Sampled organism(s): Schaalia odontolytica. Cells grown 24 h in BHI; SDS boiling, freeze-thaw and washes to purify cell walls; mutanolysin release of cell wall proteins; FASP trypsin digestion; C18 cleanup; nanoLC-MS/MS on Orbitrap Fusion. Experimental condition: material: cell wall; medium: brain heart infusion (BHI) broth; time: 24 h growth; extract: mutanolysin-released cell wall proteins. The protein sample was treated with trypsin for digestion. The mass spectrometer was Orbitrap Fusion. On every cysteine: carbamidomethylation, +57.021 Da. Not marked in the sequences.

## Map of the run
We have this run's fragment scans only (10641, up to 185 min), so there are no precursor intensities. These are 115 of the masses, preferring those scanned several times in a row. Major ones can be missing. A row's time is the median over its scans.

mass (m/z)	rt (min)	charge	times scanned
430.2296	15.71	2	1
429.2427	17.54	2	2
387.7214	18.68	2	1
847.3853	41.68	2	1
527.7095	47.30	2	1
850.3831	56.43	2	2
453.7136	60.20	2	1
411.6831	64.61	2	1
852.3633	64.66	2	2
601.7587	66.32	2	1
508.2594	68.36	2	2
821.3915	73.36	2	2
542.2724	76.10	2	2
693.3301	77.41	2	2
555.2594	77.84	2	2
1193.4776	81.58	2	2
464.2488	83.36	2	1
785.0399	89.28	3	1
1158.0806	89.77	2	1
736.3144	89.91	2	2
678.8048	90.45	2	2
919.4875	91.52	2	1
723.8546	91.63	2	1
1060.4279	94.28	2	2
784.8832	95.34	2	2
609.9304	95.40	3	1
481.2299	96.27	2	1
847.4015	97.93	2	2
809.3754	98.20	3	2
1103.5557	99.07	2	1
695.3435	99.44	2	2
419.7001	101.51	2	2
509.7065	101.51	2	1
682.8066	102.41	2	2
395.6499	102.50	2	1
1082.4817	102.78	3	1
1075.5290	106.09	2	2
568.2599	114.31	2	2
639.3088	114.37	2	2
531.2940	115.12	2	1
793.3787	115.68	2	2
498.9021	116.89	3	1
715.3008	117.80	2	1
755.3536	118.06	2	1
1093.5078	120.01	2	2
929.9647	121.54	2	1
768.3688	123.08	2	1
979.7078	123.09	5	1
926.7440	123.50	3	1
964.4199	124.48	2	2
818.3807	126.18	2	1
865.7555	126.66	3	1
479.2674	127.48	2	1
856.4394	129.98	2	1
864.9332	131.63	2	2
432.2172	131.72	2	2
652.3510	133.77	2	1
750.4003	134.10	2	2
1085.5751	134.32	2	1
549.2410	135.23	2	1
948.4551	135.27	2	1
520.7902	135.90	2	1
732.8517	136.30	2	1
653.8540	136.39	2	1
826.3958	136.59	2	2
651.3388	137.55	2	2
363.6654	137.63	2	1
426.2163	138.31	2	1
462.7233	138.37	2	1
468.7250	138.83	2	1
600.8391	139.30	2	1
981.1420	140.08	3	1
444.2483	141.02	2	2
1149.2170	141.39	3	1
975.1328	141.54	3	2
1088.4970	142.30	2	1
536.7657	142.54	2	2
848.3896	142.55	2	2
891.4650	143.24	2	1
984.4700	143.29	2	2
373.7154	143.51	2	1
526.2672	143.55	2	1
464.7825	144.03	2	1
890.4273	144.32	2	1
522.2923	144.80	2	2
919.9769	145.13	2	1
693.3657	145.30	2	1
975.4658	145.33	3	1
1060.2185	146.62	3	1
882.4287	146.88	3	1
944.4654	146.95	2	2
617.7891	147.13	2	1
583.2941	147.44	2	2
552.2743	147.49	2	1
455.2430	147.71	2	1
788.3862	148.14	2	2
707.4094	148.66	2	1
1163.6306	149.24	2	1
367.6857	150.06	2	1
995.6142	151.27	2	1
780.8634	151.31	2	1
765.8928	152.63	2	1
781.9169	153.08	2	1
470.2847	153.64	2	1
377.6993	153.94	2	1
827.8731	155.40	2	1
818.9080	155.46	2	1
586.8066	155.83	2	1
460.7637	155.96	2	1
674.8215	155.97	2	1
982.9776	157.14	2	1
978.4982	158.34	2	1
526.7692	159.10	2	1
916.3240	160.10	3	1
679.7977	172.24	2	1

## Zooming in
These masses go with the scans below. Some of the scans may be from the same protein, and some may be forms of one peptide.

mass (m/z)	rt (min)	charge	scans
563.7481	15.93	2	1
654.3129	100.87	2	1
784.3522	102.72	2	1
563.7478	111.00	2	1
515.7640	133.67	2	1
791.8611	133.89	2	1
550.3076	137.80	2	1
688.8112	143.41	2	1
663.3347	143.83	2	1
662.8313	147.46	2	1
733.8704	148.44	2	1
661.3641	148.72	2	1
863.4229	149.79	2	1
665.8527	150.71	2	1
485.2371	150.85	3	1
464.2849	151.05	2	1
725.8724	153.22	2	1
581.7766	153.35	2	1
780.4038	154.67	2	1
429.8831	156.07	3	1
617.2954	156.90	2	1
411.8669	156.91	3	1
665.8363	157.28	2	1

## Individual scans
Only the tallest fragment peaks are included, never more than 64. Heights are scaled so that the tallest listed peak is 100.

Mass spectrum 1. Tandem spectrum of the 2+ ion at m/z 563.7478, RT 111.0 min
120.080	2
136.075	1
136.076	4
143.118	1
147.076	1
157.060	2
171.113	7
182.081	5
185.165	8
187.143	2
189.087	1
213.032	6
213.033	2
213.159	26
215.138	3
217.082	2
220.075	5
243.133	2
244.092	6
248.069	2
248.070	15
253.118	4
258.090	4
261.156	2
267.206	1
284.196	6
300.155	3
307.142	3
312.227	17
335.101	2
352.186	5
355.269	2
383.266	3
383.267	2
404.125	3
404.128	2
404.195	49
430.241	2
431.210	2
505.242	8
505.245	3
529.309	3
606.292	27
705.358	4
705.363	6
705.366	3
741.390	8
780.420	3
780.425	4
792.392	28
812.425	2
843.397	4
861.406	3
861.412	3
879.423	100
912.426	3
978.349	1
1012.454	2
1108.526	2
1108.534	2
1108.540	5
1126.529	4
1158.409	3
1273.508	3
Candidate: SCSSVTTPCK
Estimated probability: 0.99
Next best: none
Source protein: Collagen-binding protein (APY09_01955, A0A0V8RYL5)
Fragment annotation:
a2	220.075
b2	248.070
internal PC	258.090
internal TTP	300.155
y2	307.142
b3	335.101
b4-H2O	404.125
y3	404.195
y8-H2O^2+	431.210
y4	505.245
y5	606.292
y6	705.358
y7	792.392
y8-H2O	861.412
y8	879.423

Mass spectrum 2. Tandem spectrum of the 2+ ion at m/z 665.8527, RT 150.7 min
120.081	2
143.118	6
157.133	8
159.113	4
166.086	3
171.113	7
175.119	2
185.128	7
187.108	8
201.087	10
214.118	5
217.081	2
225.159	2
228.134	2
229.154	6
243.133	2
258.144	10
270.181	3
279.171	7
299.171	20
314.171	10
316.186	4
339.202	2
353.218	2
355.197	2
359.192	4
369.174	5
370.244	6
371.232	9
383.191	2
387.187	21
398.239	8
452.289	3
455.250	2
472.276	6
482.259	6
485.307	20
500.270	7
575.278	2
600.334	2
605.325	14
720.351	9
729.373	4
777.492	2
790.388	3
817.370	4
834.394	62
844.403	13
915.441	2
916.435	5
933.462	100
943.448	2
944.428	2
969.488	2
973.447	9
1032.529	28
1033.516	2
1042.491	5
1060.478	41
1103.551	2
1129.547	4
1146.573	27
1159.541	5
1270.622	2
Candidate: ALNVVNDSETLR
Estimated probability: 0.99
Next best: none
Source protein: Collagen-binding protein (APY09_01955, A0A0V8RYL5)
Fragment annotation:
a2	157.133
y1	175.119
b2	185.128
internal NV	214.118
internal SE	217.081
internal LN	228.134
b3	299.171
a4	370.244
b4	398.239
y5	605.325
y6	720.351
y7-NH3	817.370
y7	834.394
y8-NH3	916.435
y8	933.462
y9	1032.529
y10-NH3	1129.547
y10	1146.573

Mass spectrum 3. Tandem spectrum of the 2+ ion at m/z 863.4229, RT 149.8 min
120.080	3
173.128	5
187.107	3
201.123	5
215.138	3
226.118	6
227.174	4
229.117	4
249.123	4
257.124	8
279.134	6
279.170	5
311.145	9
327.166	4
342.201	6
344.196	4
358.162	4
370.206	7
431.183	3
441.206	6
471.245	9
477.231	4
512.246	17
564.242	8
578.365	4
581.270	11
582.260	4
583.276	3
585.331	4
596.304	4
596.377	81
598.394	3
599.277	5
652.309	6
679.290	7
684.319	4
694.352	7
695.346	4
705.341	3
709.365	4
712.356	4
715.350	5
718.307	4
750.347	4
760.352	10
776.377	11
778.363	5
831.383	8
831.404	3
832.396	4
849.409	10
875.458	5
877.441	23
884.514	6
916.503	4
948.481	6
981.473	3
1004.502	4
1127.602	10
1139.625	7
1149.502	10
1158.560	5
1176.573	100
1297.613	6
Candidate: FTIDSDVAPQTNASIF
Estimated probability: 0.90
Next best: none
Source protein: Collagen-binding protein (APY09_01955, A0A0V8RYL5)
Fragment annotation:
imm F	120.080
b2	249.123
y2	279.170
b3-H2O	344.196
b4	477.231
b6	679.290
b7-H2O	760.352
b7	778.363
b8-H2O	831.383
b8	849.409
y8	877.441
y9	948.481

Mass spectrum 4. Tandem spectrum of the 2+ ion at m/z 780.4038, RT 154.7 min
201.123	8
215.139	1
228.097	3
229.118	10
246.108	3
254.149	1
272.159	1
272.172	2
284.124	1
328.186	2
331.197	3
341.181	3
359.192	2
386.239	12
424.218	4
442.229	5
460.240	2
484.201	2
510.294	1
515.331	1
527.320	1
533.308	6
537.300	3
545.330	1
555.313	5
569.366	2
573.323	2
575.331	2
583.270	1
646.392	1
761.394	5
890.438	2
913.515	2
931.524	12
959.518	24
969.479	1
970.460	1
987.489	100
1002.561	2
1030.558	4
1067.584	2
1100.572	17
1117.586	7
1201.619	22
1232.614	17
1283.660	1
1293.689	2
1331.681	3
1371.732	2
Candidate: TSGLTLPEGEWITR
Estimated probability: 0.99
Next best: none
Source protein: Collagen-binding protein (APY09_01955, A0A0V8RYL5)
Fragment annotation:
internal LT	215.139
b3-H2O	228.097
b3	246.108
internal GLT-H2O	254.149
internal GLT	272.159
internal PEG	284.124
a4	331.197
b4-H2O	341.181
b4	359.192
b5-H2O	442.229
b5	460.240
a6	545.330
b6-H2O	555.313
b6	573.323
y4	575.331
y6	761.394
y7	890.438
y8-H2O	969.479
y8-NH3	970.460
y8	987.489
y9	1100.572
y10	1201.619
y12	1371.732

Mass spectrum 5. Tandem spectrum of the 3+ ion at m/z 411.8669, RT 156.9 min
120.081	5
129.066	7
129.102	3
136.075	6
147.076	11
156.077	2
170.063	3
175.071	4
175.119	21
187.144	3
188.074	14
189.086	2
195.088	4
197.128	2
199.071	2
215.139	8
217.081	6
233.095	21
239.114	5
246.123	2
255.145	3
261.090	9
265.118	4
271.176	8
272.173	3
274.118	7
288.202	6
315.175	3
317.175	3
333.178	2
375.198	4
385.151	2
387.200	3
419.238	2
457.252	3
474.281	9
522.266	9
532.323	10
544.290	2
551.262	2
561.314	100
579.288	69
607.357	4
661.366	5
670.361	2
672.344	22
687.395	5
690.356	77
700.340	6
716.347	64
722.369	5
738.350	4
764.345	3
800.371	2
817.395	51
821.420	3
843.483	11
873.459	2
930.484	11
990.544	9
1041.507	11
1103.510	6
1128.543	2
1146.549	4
Candidate: SSEITHGFAER
Estimated probability: 0.99
Next best: none
Source protein: Collagen-binding protein (APY09_01955, A0A0V8RYL5)
Fragment annotation:
imm F	120.081
a2	147.076
b2	175.071
y1	175.119
y3	375.198
y4	522.266
y5	579.288
y6	716.347
y7-NH3	800.371
y7	817.395
y8	930.484
y9-H2O	1041.507
y10-H2O	1128.543
y10	1146.549

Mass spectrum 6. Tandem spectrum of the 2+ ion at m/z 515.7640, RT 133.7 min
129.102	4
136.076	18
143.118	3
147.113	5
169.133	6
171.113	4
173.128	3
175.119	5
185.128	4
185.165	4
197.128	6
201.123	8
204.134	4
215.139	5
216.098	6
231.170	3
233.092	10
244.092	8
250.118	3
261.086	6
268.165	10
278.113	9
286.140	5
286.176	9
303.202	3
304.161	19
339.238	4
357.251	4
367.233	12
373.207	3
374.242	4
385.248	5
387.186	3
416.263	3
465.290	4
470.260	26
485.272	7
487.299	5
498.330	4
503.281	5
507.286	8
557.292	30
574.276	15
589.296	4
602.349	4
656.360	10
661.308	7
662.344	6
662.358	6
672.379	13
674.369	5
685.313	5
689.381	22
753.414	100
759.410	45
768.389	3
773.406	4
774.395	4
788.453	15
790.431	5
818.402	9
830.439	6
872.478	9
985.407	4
Candidate: YNPVSPPEK
Estimated probability: 0.99
Next best: none
Source protein: Collagen-binding protein (APY09_01955, A0A0V8RYL5)
Fragment annotation:
y1-H2O	129.102
imm Y	136.076
y1	147.113
a2	250.118
b2-NH3	261.086
b2	278.113
y3	373.207
y4	470.260
y5	557.292
y6	656.360
y7	753.414

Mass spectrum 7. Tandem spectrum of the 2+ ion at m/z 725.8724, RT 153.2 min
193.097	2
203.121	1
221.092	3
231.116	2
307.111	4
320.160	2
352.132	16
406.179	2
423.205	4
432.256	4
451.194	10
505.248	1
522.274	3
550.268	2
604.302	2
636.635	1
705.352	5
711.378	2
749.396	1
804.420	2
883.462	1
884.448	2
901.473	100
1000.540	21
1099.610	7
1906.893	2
Candidate: GYMVVPVTGDSVAR
Estimated probability: 0.99
Next best: none
Source protein: Collagen-binding protein (APY09_01955, A0A0V8RYL5)
Fragment annotation:
a2	193.097
internal MV-CO	203.121
b2	221.092
internal MV	231.116
b3	352.132
y4	432.256
a5	522.274
b5	550.268
y6	604.302
y7	705.352
y8	804.420
y9-H2O	883.462
y9-NH3	884.448
y9	901.473
y10	1000.540
y11	1099.610

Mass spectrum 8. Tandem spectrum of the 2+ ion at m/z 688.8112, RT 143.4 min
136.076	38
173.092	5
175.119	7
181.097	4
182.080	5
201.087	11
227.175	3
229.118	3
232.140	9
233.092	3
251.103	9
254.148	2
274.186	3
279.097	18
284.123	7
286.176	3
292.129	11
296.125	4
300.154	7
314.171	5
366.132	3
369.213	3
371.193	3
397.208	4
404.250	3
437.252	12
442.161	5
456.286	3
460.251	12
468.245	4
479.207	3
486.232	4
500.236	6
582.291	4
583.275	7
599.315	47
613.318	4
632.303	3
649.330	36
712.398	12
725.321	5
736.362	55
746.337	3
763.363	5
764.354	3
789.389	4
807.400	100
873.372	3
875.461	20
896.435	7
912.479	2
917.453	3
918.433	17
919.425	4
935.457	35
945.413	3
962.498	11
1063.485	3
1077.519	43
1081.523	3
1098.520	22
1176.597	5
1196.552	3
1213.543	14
Candidate: YDYQASPDYVR
Estimated probability: 0.99
Next best: none
Source protein: Collagen-binding protein (APY09_01955, A0A0V8RYL5)
Fragment annotation:
imm Y	136.076
y1	175.119
a2	251.103
y2	274.186
b2	279.097
internal YQ	292.129
y3	437.252
b3	442.161
y5-NH3	632.303
y5	649.330
y6	736.362
y7-H2O	789.389
y7	807.400
y8-H2O	917.453
y8-NH3	918.433
y8	935.457
y9	1098.520
y10	1213.543

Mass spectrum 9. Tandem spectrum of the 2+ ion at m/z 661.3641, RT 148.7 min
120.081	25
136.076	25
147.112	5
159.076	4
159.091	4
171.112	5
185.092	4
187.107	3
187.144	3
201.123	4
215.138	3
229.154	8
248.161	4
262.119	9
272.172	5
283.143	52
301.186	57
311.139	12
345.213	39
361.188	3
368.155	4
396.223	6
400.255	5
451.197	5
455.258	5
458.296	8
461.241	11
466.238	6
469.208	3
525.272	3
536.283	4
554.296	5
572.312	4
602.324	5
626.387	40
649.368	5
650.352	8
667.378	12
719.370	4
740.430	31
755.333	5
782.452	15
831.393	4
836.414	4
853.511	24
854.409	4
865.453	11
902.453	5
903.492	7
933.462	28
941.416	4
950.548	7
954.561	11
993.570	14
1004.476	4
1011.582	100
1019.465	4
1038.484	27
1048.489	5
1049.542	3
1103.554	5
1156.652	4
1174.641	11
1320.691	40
Candidate: FYGTINPALPTK
Estimated probability: 0.99
Next best: none
Source protein: Collagen-binding protein (APY09_01955, A0A0V8RYL5)
Fragment annotation:
imm F	120.081
imm Y	136.076
y1	147.112
internal GT	159.076
internal TI-CO	187.144
internal TI	215.138
y2	248.161
a2	283.143
b2	311.139
y3	345.213
b3	368.155
internal INPA	396.223
b4-H2O	451.197
y4	458.296
b4	469.208
y6	626.387
y7	740.430
y8	853.511
y9	954.561
y10-H2O	993.570
y10	1011.582
y11	1174.641

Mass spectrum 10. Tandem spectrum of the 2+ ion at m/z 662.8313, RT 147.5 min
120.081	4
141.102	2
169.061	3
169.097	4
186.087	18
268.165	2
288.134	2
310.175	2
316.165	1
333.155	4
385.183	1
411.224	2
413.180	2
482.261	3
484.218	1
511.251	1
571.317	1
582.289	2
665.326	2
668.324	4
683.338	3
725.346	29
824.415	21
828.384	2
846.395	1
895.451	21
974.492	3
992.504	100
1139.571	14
Candidate: ANFPAVGGEATYK
Estimated probability: 0.99
Next best: none
Source protein: Collagen-binding protein (APY09_01955, A0A0V8RYL5)
Fragment annotation:
imm F	120.081
internal PA-CO	141.102
b2-NH3	169.061
internal PA	169.097
b2	186.087
internal PAV	268.165
y2	310.175
internal FPA	316.165
b3	333.155
y3	411.224
b4-NH3	413.180
y4	482.261
b5-NH3	484.218
internal PAVGGE	511.251
y6	668.324
y7	725.346
y8	824.415
y9	895.451
y10-H2O	974.492
y10	992.504
y11	1139.571

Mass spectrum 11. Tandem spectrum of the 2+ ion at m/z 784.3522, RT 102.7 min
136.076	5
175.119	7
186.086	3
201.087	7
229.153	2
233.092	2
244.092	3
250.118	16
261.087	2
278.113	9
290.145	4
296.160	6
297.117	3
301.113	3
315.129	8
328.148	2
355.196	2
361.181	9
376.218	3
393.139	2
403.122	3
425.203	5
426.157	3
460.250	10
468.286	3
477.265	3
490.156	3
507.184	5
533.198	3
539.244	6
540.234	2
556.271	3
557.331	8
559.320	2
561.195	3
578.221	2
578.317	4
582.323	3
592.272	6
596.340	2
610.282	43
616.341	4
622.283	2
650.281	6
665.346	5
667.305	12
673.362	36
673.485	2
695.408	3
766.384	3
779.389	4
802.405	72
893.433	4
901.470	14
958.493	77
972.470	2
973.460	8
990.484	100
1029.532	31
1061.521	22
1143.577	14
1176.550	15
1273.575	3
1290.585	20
Candidate: NYNDAPNNSTTTQK
Estimated probability: 0.99
Next best: none
Source protein: Collagen-binding protein (APY09_01955, A0A0V8RYL5)
Fragment annotation:
imm Y	136.076
a2	250.118
b2-NH3	261.087
b2	278.113
internal NDA	301.113
y3	376.218
internal YND	393.139
y4	477.265
b4-NH3	490.156
b4	507.184
b5-NH3	561.195
b5	578.221
y5	578.317
y6	665.346
y7	779.389
y8	893.433
y9-H2O	972.470
y9-NH3	973.460
y9	990.484
y10	1061.521
y11	1176.550
y12-NH3	1273.575
y12	1290.585

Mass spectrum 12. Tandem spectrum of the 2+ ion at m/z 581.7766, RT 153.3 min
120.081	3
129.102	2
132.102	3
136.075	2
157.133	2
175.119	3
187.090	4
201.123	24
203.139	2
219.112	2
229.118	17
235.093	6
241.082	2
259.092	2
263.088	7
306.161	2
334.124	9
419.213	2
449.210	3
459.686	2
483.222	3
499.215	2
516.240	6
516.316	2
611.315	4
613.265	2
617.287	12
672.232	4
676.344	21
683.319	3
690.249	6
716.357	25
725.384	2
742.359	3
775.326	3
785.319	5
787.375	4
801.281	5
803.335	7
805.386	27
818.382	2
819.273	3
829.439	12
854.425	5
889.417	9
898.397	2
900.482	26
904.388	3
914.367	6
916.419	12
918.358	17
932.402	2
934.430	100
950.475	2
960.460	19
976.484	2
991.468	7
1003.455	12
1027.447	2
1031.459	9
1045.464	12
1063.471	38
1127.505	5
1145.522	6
Candidate: GNHETVNYTK
Estimated probability: 0.50
Next best: none
Source protein: Collagen-binding protein (APY09_01955, A0A0V8RYL5), if the peptide is right
Fragment annotation:
y1-H2O	129.102
imm Y	136.075
y6	725.384
y7	854.425
y8	991.468

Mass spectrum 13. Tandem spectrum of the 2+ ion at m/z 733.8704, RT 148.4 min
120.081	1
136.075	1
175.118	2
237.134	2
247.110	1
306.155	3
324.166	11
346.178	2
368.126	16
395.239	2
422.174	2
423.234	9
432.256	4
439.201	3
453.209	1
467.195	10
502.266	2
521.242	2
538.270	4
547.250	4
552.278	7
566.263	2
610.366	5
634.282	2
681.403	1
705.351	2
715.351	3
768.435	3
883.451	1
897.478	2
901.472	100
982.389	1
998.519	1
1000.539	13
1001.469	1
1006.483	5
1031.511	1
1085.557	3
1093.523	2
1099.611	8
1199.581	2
Compared with scan 7, this peptide measures about 16.00 Da heavier. Recurring here: scan 7's y4, y7, y9, y10 and y11. Moved by the same mass: scan 7's b3 to 368.126, b5 to 566.263.
Candidate: GYM(ox)VVPVTGDSVAR
Estimated probability: 0.90
Next best: none
Source protein: Collagen-binding protein (APY09_01955, A0A0V8RYL5)
Fragment annotation:
imm Y	136.075
y1	175.118
internal M(ox)V	247.110
internal M(ox)VV	346.178
b3	368.126
y4	432.256
a4	439.201
b4	467.195
b5-CH4SO	502.266
a5	538.270
b5	566.263
y7	705.351
y9	901.472
y10	1000.539
y11	1099.611

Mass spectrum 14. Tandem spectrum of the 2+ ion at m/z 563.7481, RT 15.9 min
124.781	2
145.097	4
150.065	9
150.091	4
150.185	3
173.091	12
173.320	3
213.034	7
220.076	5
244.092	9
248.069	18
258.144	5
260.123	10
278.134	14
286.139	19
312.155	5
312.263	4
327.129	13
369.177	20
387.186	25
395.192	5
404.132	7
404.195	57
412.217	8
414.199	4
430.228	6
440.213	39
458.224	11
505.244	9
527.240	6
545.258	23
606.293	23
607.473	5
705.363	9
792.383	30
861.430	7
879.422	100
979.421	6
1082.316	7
The same precursor as scan 1, but 95 min earlier. Recurring here: that scan's b2, y3, y4, y5, y6, y7 and y8.
Candidate: SCSSVTTPCK
Estimated probability: 0.99
Next best: none
Source protein: Collagen-binding protein (APY09_01955, A0A0V8RYL5)
Fragment annotation:
a2	220.076
b2	248.069
y3	404.195
y8^2+	440.213
y4	505.244
y5	606.293
y6	705.363
y7	792.383
y8	879.422

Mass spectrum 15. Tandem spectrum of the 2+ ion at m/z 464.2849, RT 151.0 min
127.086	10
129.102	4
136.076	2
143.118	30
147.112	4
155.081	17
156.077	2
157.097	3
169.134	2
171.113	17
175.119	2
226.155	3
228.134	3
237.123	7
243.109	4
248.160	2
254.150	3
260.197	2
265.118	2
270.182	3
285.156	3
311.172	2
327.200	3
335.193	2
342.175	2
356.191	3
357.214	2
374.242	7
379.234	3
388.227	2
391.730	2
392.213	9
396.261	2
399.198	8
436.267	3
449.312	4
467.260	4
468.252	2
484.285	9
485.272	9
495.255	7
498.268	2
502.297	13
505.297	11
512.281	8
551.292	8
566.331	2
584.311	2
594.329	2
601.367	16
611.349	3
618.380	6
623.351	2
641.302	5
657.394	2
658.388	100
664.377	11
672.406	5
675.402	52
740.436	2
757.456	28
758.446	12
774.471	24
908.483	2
Candidate: GLVGVQNIK
Estimated probability: 0.99
Next best: none
Source protein: Collagen-binding protein (APY09_01955, A0A0V8RYL5)
Fragment annotation:
y1-H2O	129.102
a2	143.118
y1	147.112
internal VG	157.097
b2	171.113
internal VQ	228.134
internal QN	243.109
y2	260.197
b3	270.182
internal GVQ	285.156
b4	327.200
internal VQN	342.175
internal QNI	356.191
y3-NH3	357.214
y3	374.242
y7^2+	379.234
internal GVQN	399.198
y4-H2O	484.285
y4-NH3	485.272
y4	502.297
y5	601.367
y6	658.388
y7-NH3	740.436
y7	757.456

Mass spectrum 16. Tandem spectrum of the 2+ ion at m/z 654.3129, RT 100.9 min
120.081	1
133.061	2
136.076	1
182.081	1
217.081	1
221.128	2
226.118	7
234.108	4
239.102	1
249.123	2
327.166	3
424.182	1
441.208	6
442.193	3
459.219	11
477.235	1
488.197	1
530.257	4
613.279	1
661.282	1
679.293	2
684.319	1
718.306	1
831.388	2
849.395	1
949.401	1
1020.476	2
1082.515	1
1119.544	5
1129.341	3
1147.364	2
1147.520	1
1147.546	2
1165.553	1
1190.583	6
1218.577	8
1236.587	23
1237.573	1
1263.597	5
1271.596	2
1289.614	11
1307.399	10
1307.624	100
Against scan 3, this peptide measures about 418.22 Da lighter. Recurring here: scan 3's b2, b4, b6 and b8. Shifted by that mass: scan 3's y8 to 459.219 (y4 here), y9 to 530.257 (y5 here).
Candidate: FTIDSDVAPQTN
Estimated probability: 0.99
Next best: none
Source protein: Collagen-binding protein (APY09_01955, A0A0V8RYL5)
Fragment annotation:
imm F	120.081
y1	133.061
y2-NH3	217.081
a2	221.128
y2	234.108
b2	249.123
y4-H2O	441.208
y4-NH3	442.193
y4	459.219
b4	477.235
y5	530.257
b6-H2O	661.282
b6	679.293
y8	831.388
b8	849.395

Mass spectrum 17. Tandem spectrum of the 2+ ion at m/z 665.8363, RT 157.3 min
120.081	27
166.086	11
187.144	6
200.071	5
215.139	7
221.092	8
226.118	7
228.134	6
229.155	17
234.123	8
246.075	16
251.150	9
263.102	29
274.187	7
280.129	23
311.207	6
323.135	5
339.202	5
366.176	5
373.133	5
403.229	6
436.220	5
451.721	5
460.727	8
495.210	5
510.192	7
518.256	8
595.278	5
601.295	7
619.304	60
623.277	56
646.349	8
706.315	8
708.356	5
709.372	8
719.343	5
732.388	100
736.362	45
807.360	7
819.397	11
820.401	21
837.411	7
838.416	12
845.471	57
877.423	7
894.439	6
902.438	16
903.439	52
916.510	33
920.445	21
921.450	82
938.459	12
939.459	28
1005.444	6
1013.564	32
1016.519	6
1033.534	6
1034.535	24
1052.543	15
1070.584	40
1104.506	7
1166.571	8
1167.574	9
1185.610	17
Candidate: IHDEQITTINF
Estimated probability: 0.99
Next best: none
Source protein: Collagen-binding protein (APY09_01955, A0A0V8RYL5)
Fragment annotation:
imm F	120.081
y1	166.086
b2	251.150
y2-NH3	263.102
y2	280.129
b3	366.176
internal DEQ	373.133
b8-H2O^2+	460.727
internal HDEQ	510.192
b5	623.277
b6	736.362
b7-H2O	819.397
b7	837.411
b8-H2O	920.445
b8	938.459
b9-H2O	1033.534

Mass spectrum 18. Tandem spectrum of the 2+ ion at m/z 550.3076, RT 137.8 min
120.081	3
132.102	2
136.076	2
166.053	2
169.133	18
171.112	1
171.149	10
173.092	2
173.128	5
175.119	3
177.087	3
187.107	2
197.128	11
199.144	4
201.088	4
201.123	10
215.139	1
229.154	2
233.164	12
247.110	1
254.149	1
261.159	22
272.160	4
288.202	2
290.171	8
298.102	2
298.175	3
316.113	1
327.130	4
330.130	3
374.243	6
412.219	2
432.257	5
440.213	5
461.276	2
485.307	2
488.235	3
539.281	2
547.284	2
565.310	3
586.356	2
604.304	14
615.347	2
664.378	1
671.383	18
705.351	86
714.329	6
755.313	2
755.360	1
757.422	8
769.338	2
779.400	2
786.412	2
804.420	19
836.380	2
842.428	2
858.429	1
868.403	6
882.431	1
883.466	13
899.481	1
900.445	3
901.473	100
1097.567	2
Compared with scan 7, this peptide measures about 351.13 Da lighter. Recurring here: scan 7's y4, y6, y7, y8 and y9. Moved by the same mass: scan 7's b5 to 199.144 (b2 here).
Candidate: VVPVTGDSVAR
Estimated probability: 0.99
Next best: none
Source protein: Collagen-binding protein (APY09_01955, A0A0V8RYL5)
Fragment annotation:
internal VP-CO	169.133
internal VA	171.112
a2	171.149
internal VT-CO	173.128
y1	175.119
internal SV	187.107
internal VP	197.128
b2	199.144
internal VT	201.123
internal PVT	298.175
y4	432.257
y5	547.284
y6	604.304
y7	705.351
y8-H2O	786.412
y8	804.420
y9-H2O	883.466
y9	901.473

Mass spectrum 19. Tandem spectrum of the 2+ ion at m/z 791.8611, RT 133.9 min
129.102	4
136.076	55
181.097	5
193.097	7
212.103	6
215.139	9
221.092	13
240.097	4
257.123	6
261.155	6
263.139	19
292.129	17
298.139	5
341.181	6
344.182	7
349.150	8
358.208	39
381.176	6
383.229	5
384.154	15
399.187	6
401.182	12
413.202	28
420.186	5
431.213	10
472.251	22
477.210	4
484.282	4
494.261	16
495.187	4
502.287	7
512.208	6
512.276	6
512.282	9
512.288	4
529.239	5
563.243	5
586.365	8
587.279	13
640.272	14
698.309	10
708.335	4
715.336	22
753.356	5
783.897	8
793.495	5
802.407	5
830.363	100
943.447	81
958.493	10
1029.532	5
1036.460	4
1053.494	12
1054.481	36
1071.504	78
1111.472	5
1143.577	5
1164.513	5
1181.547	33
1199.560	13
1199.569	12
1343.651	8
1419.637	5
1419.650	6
Candidate: YGYQQIDQDNPNK
Estimated probability: 0.99
Next best: none
Source protein: Collagen-binding protein (APY09_01955, A0A0V8RYL5)
Fragment annotation:
y1-H2O	129.102
imm Y	136.076
a2	193.097
internal NP	212.103
b2	221.092
internal QQ	257.123
y2	261.155
internal YQ	292.129
y3-NH3	341.181
internal GYQ	349.150
y3	358.208
b3	384.154
internal YQQ	420.186
y4	472.251
internal GYQQ	477.210
b4-NH3	495.187
y5	587.279
b5	640.272
y6-NH3	698.309
y6	715.336
b6	753.356
y7	830.363
y8	943.447
y9-H2O	1053.494
y9-NH3	1054.481
y9	1071.504
b9	1111.472
y10-H2O	1181.547
y10	1199.569
y12	1419.650

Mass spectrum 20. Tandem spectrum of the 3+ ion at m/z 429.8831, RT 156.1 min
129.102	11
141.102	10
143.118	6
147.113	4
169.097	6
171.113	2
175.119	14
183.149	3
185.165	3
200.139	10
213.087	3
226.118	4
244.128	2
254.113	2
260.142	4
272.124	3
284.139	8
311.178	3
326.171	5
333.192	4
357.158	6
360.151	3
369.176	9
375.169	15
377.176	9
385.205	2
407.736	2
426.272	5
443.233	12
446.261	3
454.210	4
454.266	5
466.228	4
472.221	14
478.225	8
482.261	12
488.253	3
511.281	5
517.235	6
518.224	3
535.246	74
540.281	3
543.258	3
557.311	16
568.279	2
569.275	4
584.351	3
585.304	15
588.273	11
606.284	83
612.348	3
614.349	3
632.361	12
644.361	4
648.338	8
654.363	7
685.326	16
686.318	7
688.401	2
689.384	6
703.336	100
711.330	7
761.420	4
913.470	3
Candidate: MKDPLPAGTSDR
Estimated probability: 0.99
Next best: none
Source protein: Collagen-binding protein (APY09_01955, A0A0V8RYL5)
Fragment annotation:
internal PA-CO	141.102
internal PA	169.097
y1	175.119
internal DP	213.087
internal PAG	226.118
internal KD	244.128
b2	260.142
internal DPL	326.171
b3-H2O	357.158
y3-NH3	360.151
b3	375.169
y3	377.176
b4-H2O	454.210
internal KDPL	454.266
b4	472.221
y4	478.225
y5-H2O	517.235
y5-NH3	518.224
y5	535.246
a5	557.311
b5-NH3	568.279
b5	585.304
y6-H2O	588.273
y6	606.284
y7-H2O	685.326
y7	703.336
y9	913.470

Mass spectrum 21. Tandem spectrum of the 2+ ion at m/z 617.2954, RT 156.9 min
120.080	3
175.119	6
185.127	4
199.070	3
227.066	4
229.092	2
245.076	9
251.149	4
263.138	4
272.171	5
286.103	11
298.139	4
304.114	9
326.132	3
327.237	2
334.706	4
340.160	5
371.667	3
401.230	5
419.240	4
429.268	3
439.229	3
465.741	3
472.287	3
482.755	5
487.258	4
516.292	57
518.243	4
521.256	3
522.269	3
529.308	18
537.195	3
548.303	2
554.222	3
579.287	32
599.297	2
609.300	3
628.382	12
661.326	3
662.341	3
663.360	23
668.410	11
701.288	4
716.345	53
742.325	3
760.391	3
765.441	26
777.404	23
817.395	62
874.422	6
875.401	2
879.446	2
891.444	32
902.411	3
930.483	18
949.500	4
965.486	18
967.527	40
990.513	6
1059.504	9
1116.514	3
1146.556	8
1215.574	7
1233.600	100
Same neutral mass as scan 5, in a different charge state and at about the same time. Shared peaks include scan 5's y1, y4, y5, y6, y7, y8 and y10.
Candidate: SSEITHGFAER
Estimated probability: 0.99
Next best: none
Source protein: Collagen-binding protein (APY09_01955, A0A0V8RYL5)
Fragment annotation:
imm F	120.080
y1	175.119
b3-H2O	286.103
b3	304.114
y8^2+	465.741
b5	518.243
y9-H2O^2+	521.256
y4	522.269
y5	579.287
y6	716.345
y7	817.395
y8	930.483
y9	1059.504
y10	1146.556

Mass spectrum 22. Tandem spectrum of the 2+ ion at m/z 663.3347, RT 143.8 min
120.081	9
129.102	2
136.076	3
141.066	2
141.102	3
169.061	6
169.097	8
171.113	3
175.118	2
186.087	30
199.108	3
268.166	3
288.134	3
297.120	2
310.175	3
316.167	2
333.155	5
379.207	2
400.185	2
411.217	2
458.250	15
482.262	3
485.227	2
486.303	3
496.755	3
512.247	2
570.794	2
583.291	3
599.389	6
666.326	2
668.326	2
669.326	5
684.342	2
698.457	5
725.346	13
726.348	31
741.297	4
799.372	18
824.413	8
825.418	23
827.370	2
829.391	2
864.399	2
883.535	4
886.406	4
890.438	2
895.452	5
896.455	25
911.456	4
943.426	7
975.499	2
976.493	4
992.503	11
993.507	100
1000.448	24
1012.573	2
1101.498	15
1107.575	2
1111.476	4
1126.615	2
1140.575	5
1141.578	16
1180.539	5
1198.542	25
Candidate: ANFPAVGGEATYK as its M+1 isotope
Estimated probability: 0.99
Next best: none
Source protein: Collagen-binding protein (APY09_01955, A0A0V8RYL5)
Fragment annotation:
imm F	120.081
y1-H2O	129.102
imm Y	136.076
b2-NH3	169.061
b2	186.087
internal PAV	268.166
y2	310.175
internal FPA	316.167
b3	333.155
y4	482.262
y10^2+	496.755
b6-NH3	583.291
y6	668.326
y6 iso1	669.326
y7	725.346
y7 iso1	726.348
y8	824.413
y8 iso1	825.418
y9	895.452
y9 iso1	896.455
y10	992.503
y10 iso1	993.507

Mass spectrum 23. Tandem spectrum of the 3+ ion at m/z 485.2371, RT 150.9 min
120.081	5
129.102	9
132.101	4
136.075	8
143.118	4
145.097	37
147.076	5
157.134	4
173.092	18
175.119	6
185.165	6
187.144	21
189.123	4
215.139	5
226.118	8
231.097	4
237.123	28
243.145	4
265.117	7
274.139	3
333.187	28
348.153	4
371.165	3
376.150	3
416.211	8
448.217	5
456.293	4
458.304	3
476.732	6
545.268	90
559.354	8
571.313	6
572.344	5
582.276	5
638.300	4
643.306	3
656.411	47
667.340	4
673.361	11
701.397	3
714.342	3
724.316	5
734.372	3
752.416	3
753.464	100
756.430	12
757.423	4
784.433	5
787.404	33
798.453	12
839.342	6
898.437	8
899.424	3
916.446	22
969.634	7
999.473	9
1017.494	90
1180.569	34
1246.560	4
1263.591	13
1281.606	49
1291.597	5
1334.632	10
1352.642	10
Candidate: TATYTENKPDGTR
Estimated probability: 0.99
Next best: none
Source protein: Collagen-binding protein (APY09_01955, A0A0V8RYL5)
Fragment annotation:
imm Y	136.075
a2	145.097
b2	173.092
y1	175.119
internal TE	231.097
internal TY-CO	237.123
internal NK	243.145
internal TY	265.117
b3	274.139
y3	333.187
y4	448.217
y5	545.268
y6	673.361
y7	787.404
y8-H2O	898.437
y8-NH3	899.424
y8	916.446
y9	1017.494
y11-H2O	1263.591
y11	1281.606
y12-H2O	1334.632
y12	1352.642

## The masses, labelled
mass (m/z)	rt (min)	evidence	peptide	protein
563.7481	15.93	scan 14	SCSSVTTPCK	Collagen-binding protein (A0A0V8RYL5)
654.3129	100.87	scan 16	FTIDSDVAPQTN	Collagen-binding protein (A0A0V8RYL5)
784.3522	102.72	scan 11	NYNDAPNNSTTTQK	Collagen-binding protein (A0A0V8RYL5)
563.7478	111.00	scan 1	SCSSVTTPCK	Collagen-binding protein (A0A0V8RYL5)
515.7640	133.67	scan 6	YNPVSPPEK	Collagen-binding protein (A0A0V8RYL5)
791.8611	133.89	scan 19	YGYQQIDQDNPNK	Collagen-binding protein (A0A0V8RYL5)
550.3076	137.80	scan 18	VVPVTGDSVAR	Collagen-binding protein (A0A0V8RYL5)
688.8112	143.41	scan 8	YDYQASPDYVR	Collagen-binding protein (A0A0V8RYL5)
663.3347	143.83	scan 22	ANFPAVGGEATYK as its M+1 isotope	Collagen-binding protein (A0A0V8RYL5)
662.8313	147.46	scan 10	ANFPAVGGEATYK	Collagen-binding protein (A0A0V8RYL5)
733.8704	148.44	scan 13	GYM(ox)VVPVTGDSVAR	Collagen-binding protein (A0A0V8RYL5)
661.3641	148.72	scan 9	FYGTINPALPTK	Collagen-binding protein (A0A0V8RYL5)
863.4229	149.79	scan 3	FTIDSDVAPQTNASIF	Collagen-binding protein (A0A0V8RYL5)
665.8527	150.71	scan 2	ALNVVNDSETLR	Collagen-binding protein (A0A0V8RYL5)
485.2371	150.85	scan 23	TATYTENKPDGTR	Collagen-binding protein (A0A0V8RYL5)
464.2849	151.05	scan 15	GLVGVQNIK	Collagen-binding protein (A0A0V8RYL5)
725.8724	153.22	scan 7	GYMVVPVTGDSVAR	Collagen-binding protein (A0A0V8RYL5)
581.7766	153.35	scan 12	GNHETVNYTK (only a guess)	Collagen-binding protein (A0A0V8RYL5), if the peptide is right
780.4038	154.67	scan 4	TSGLTLPEGEWITR	Collagen-binding protein (A0A0V8RYL5)
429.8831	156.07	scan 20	MKDPLPAGTSDR	Collagen-binding protein (A0A0V8RYL5)
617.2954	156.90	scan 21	SSEITHGFAER	Collagen-binding protein (A0A0V8RYL5)
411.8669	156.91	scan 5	SSEITHGFAER	Collagen-binding protein (A0A0V8RYL5)
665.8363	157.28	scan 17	IHDEQITTINF	Collagen-binding protein (A0A0V8RYL5)

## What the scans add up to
- Scans 1, 2, 3, 4, 5, 6, 7, 8, 9, 10, 11, 13, 14, 15, 16, 17, 18, 19, 20, 21, 22 and 23: 18 peptides of Collagen-binding protein (APY09_01955, A0A0V8RYL5). These scans cover residues 111-143, 166-192, 200-211, 219-232, 268-280, 283-295, 314-322, 402-412, 516-557, 566-574 and 576-586 of its 2459 residues. Scan 12 may belong here too.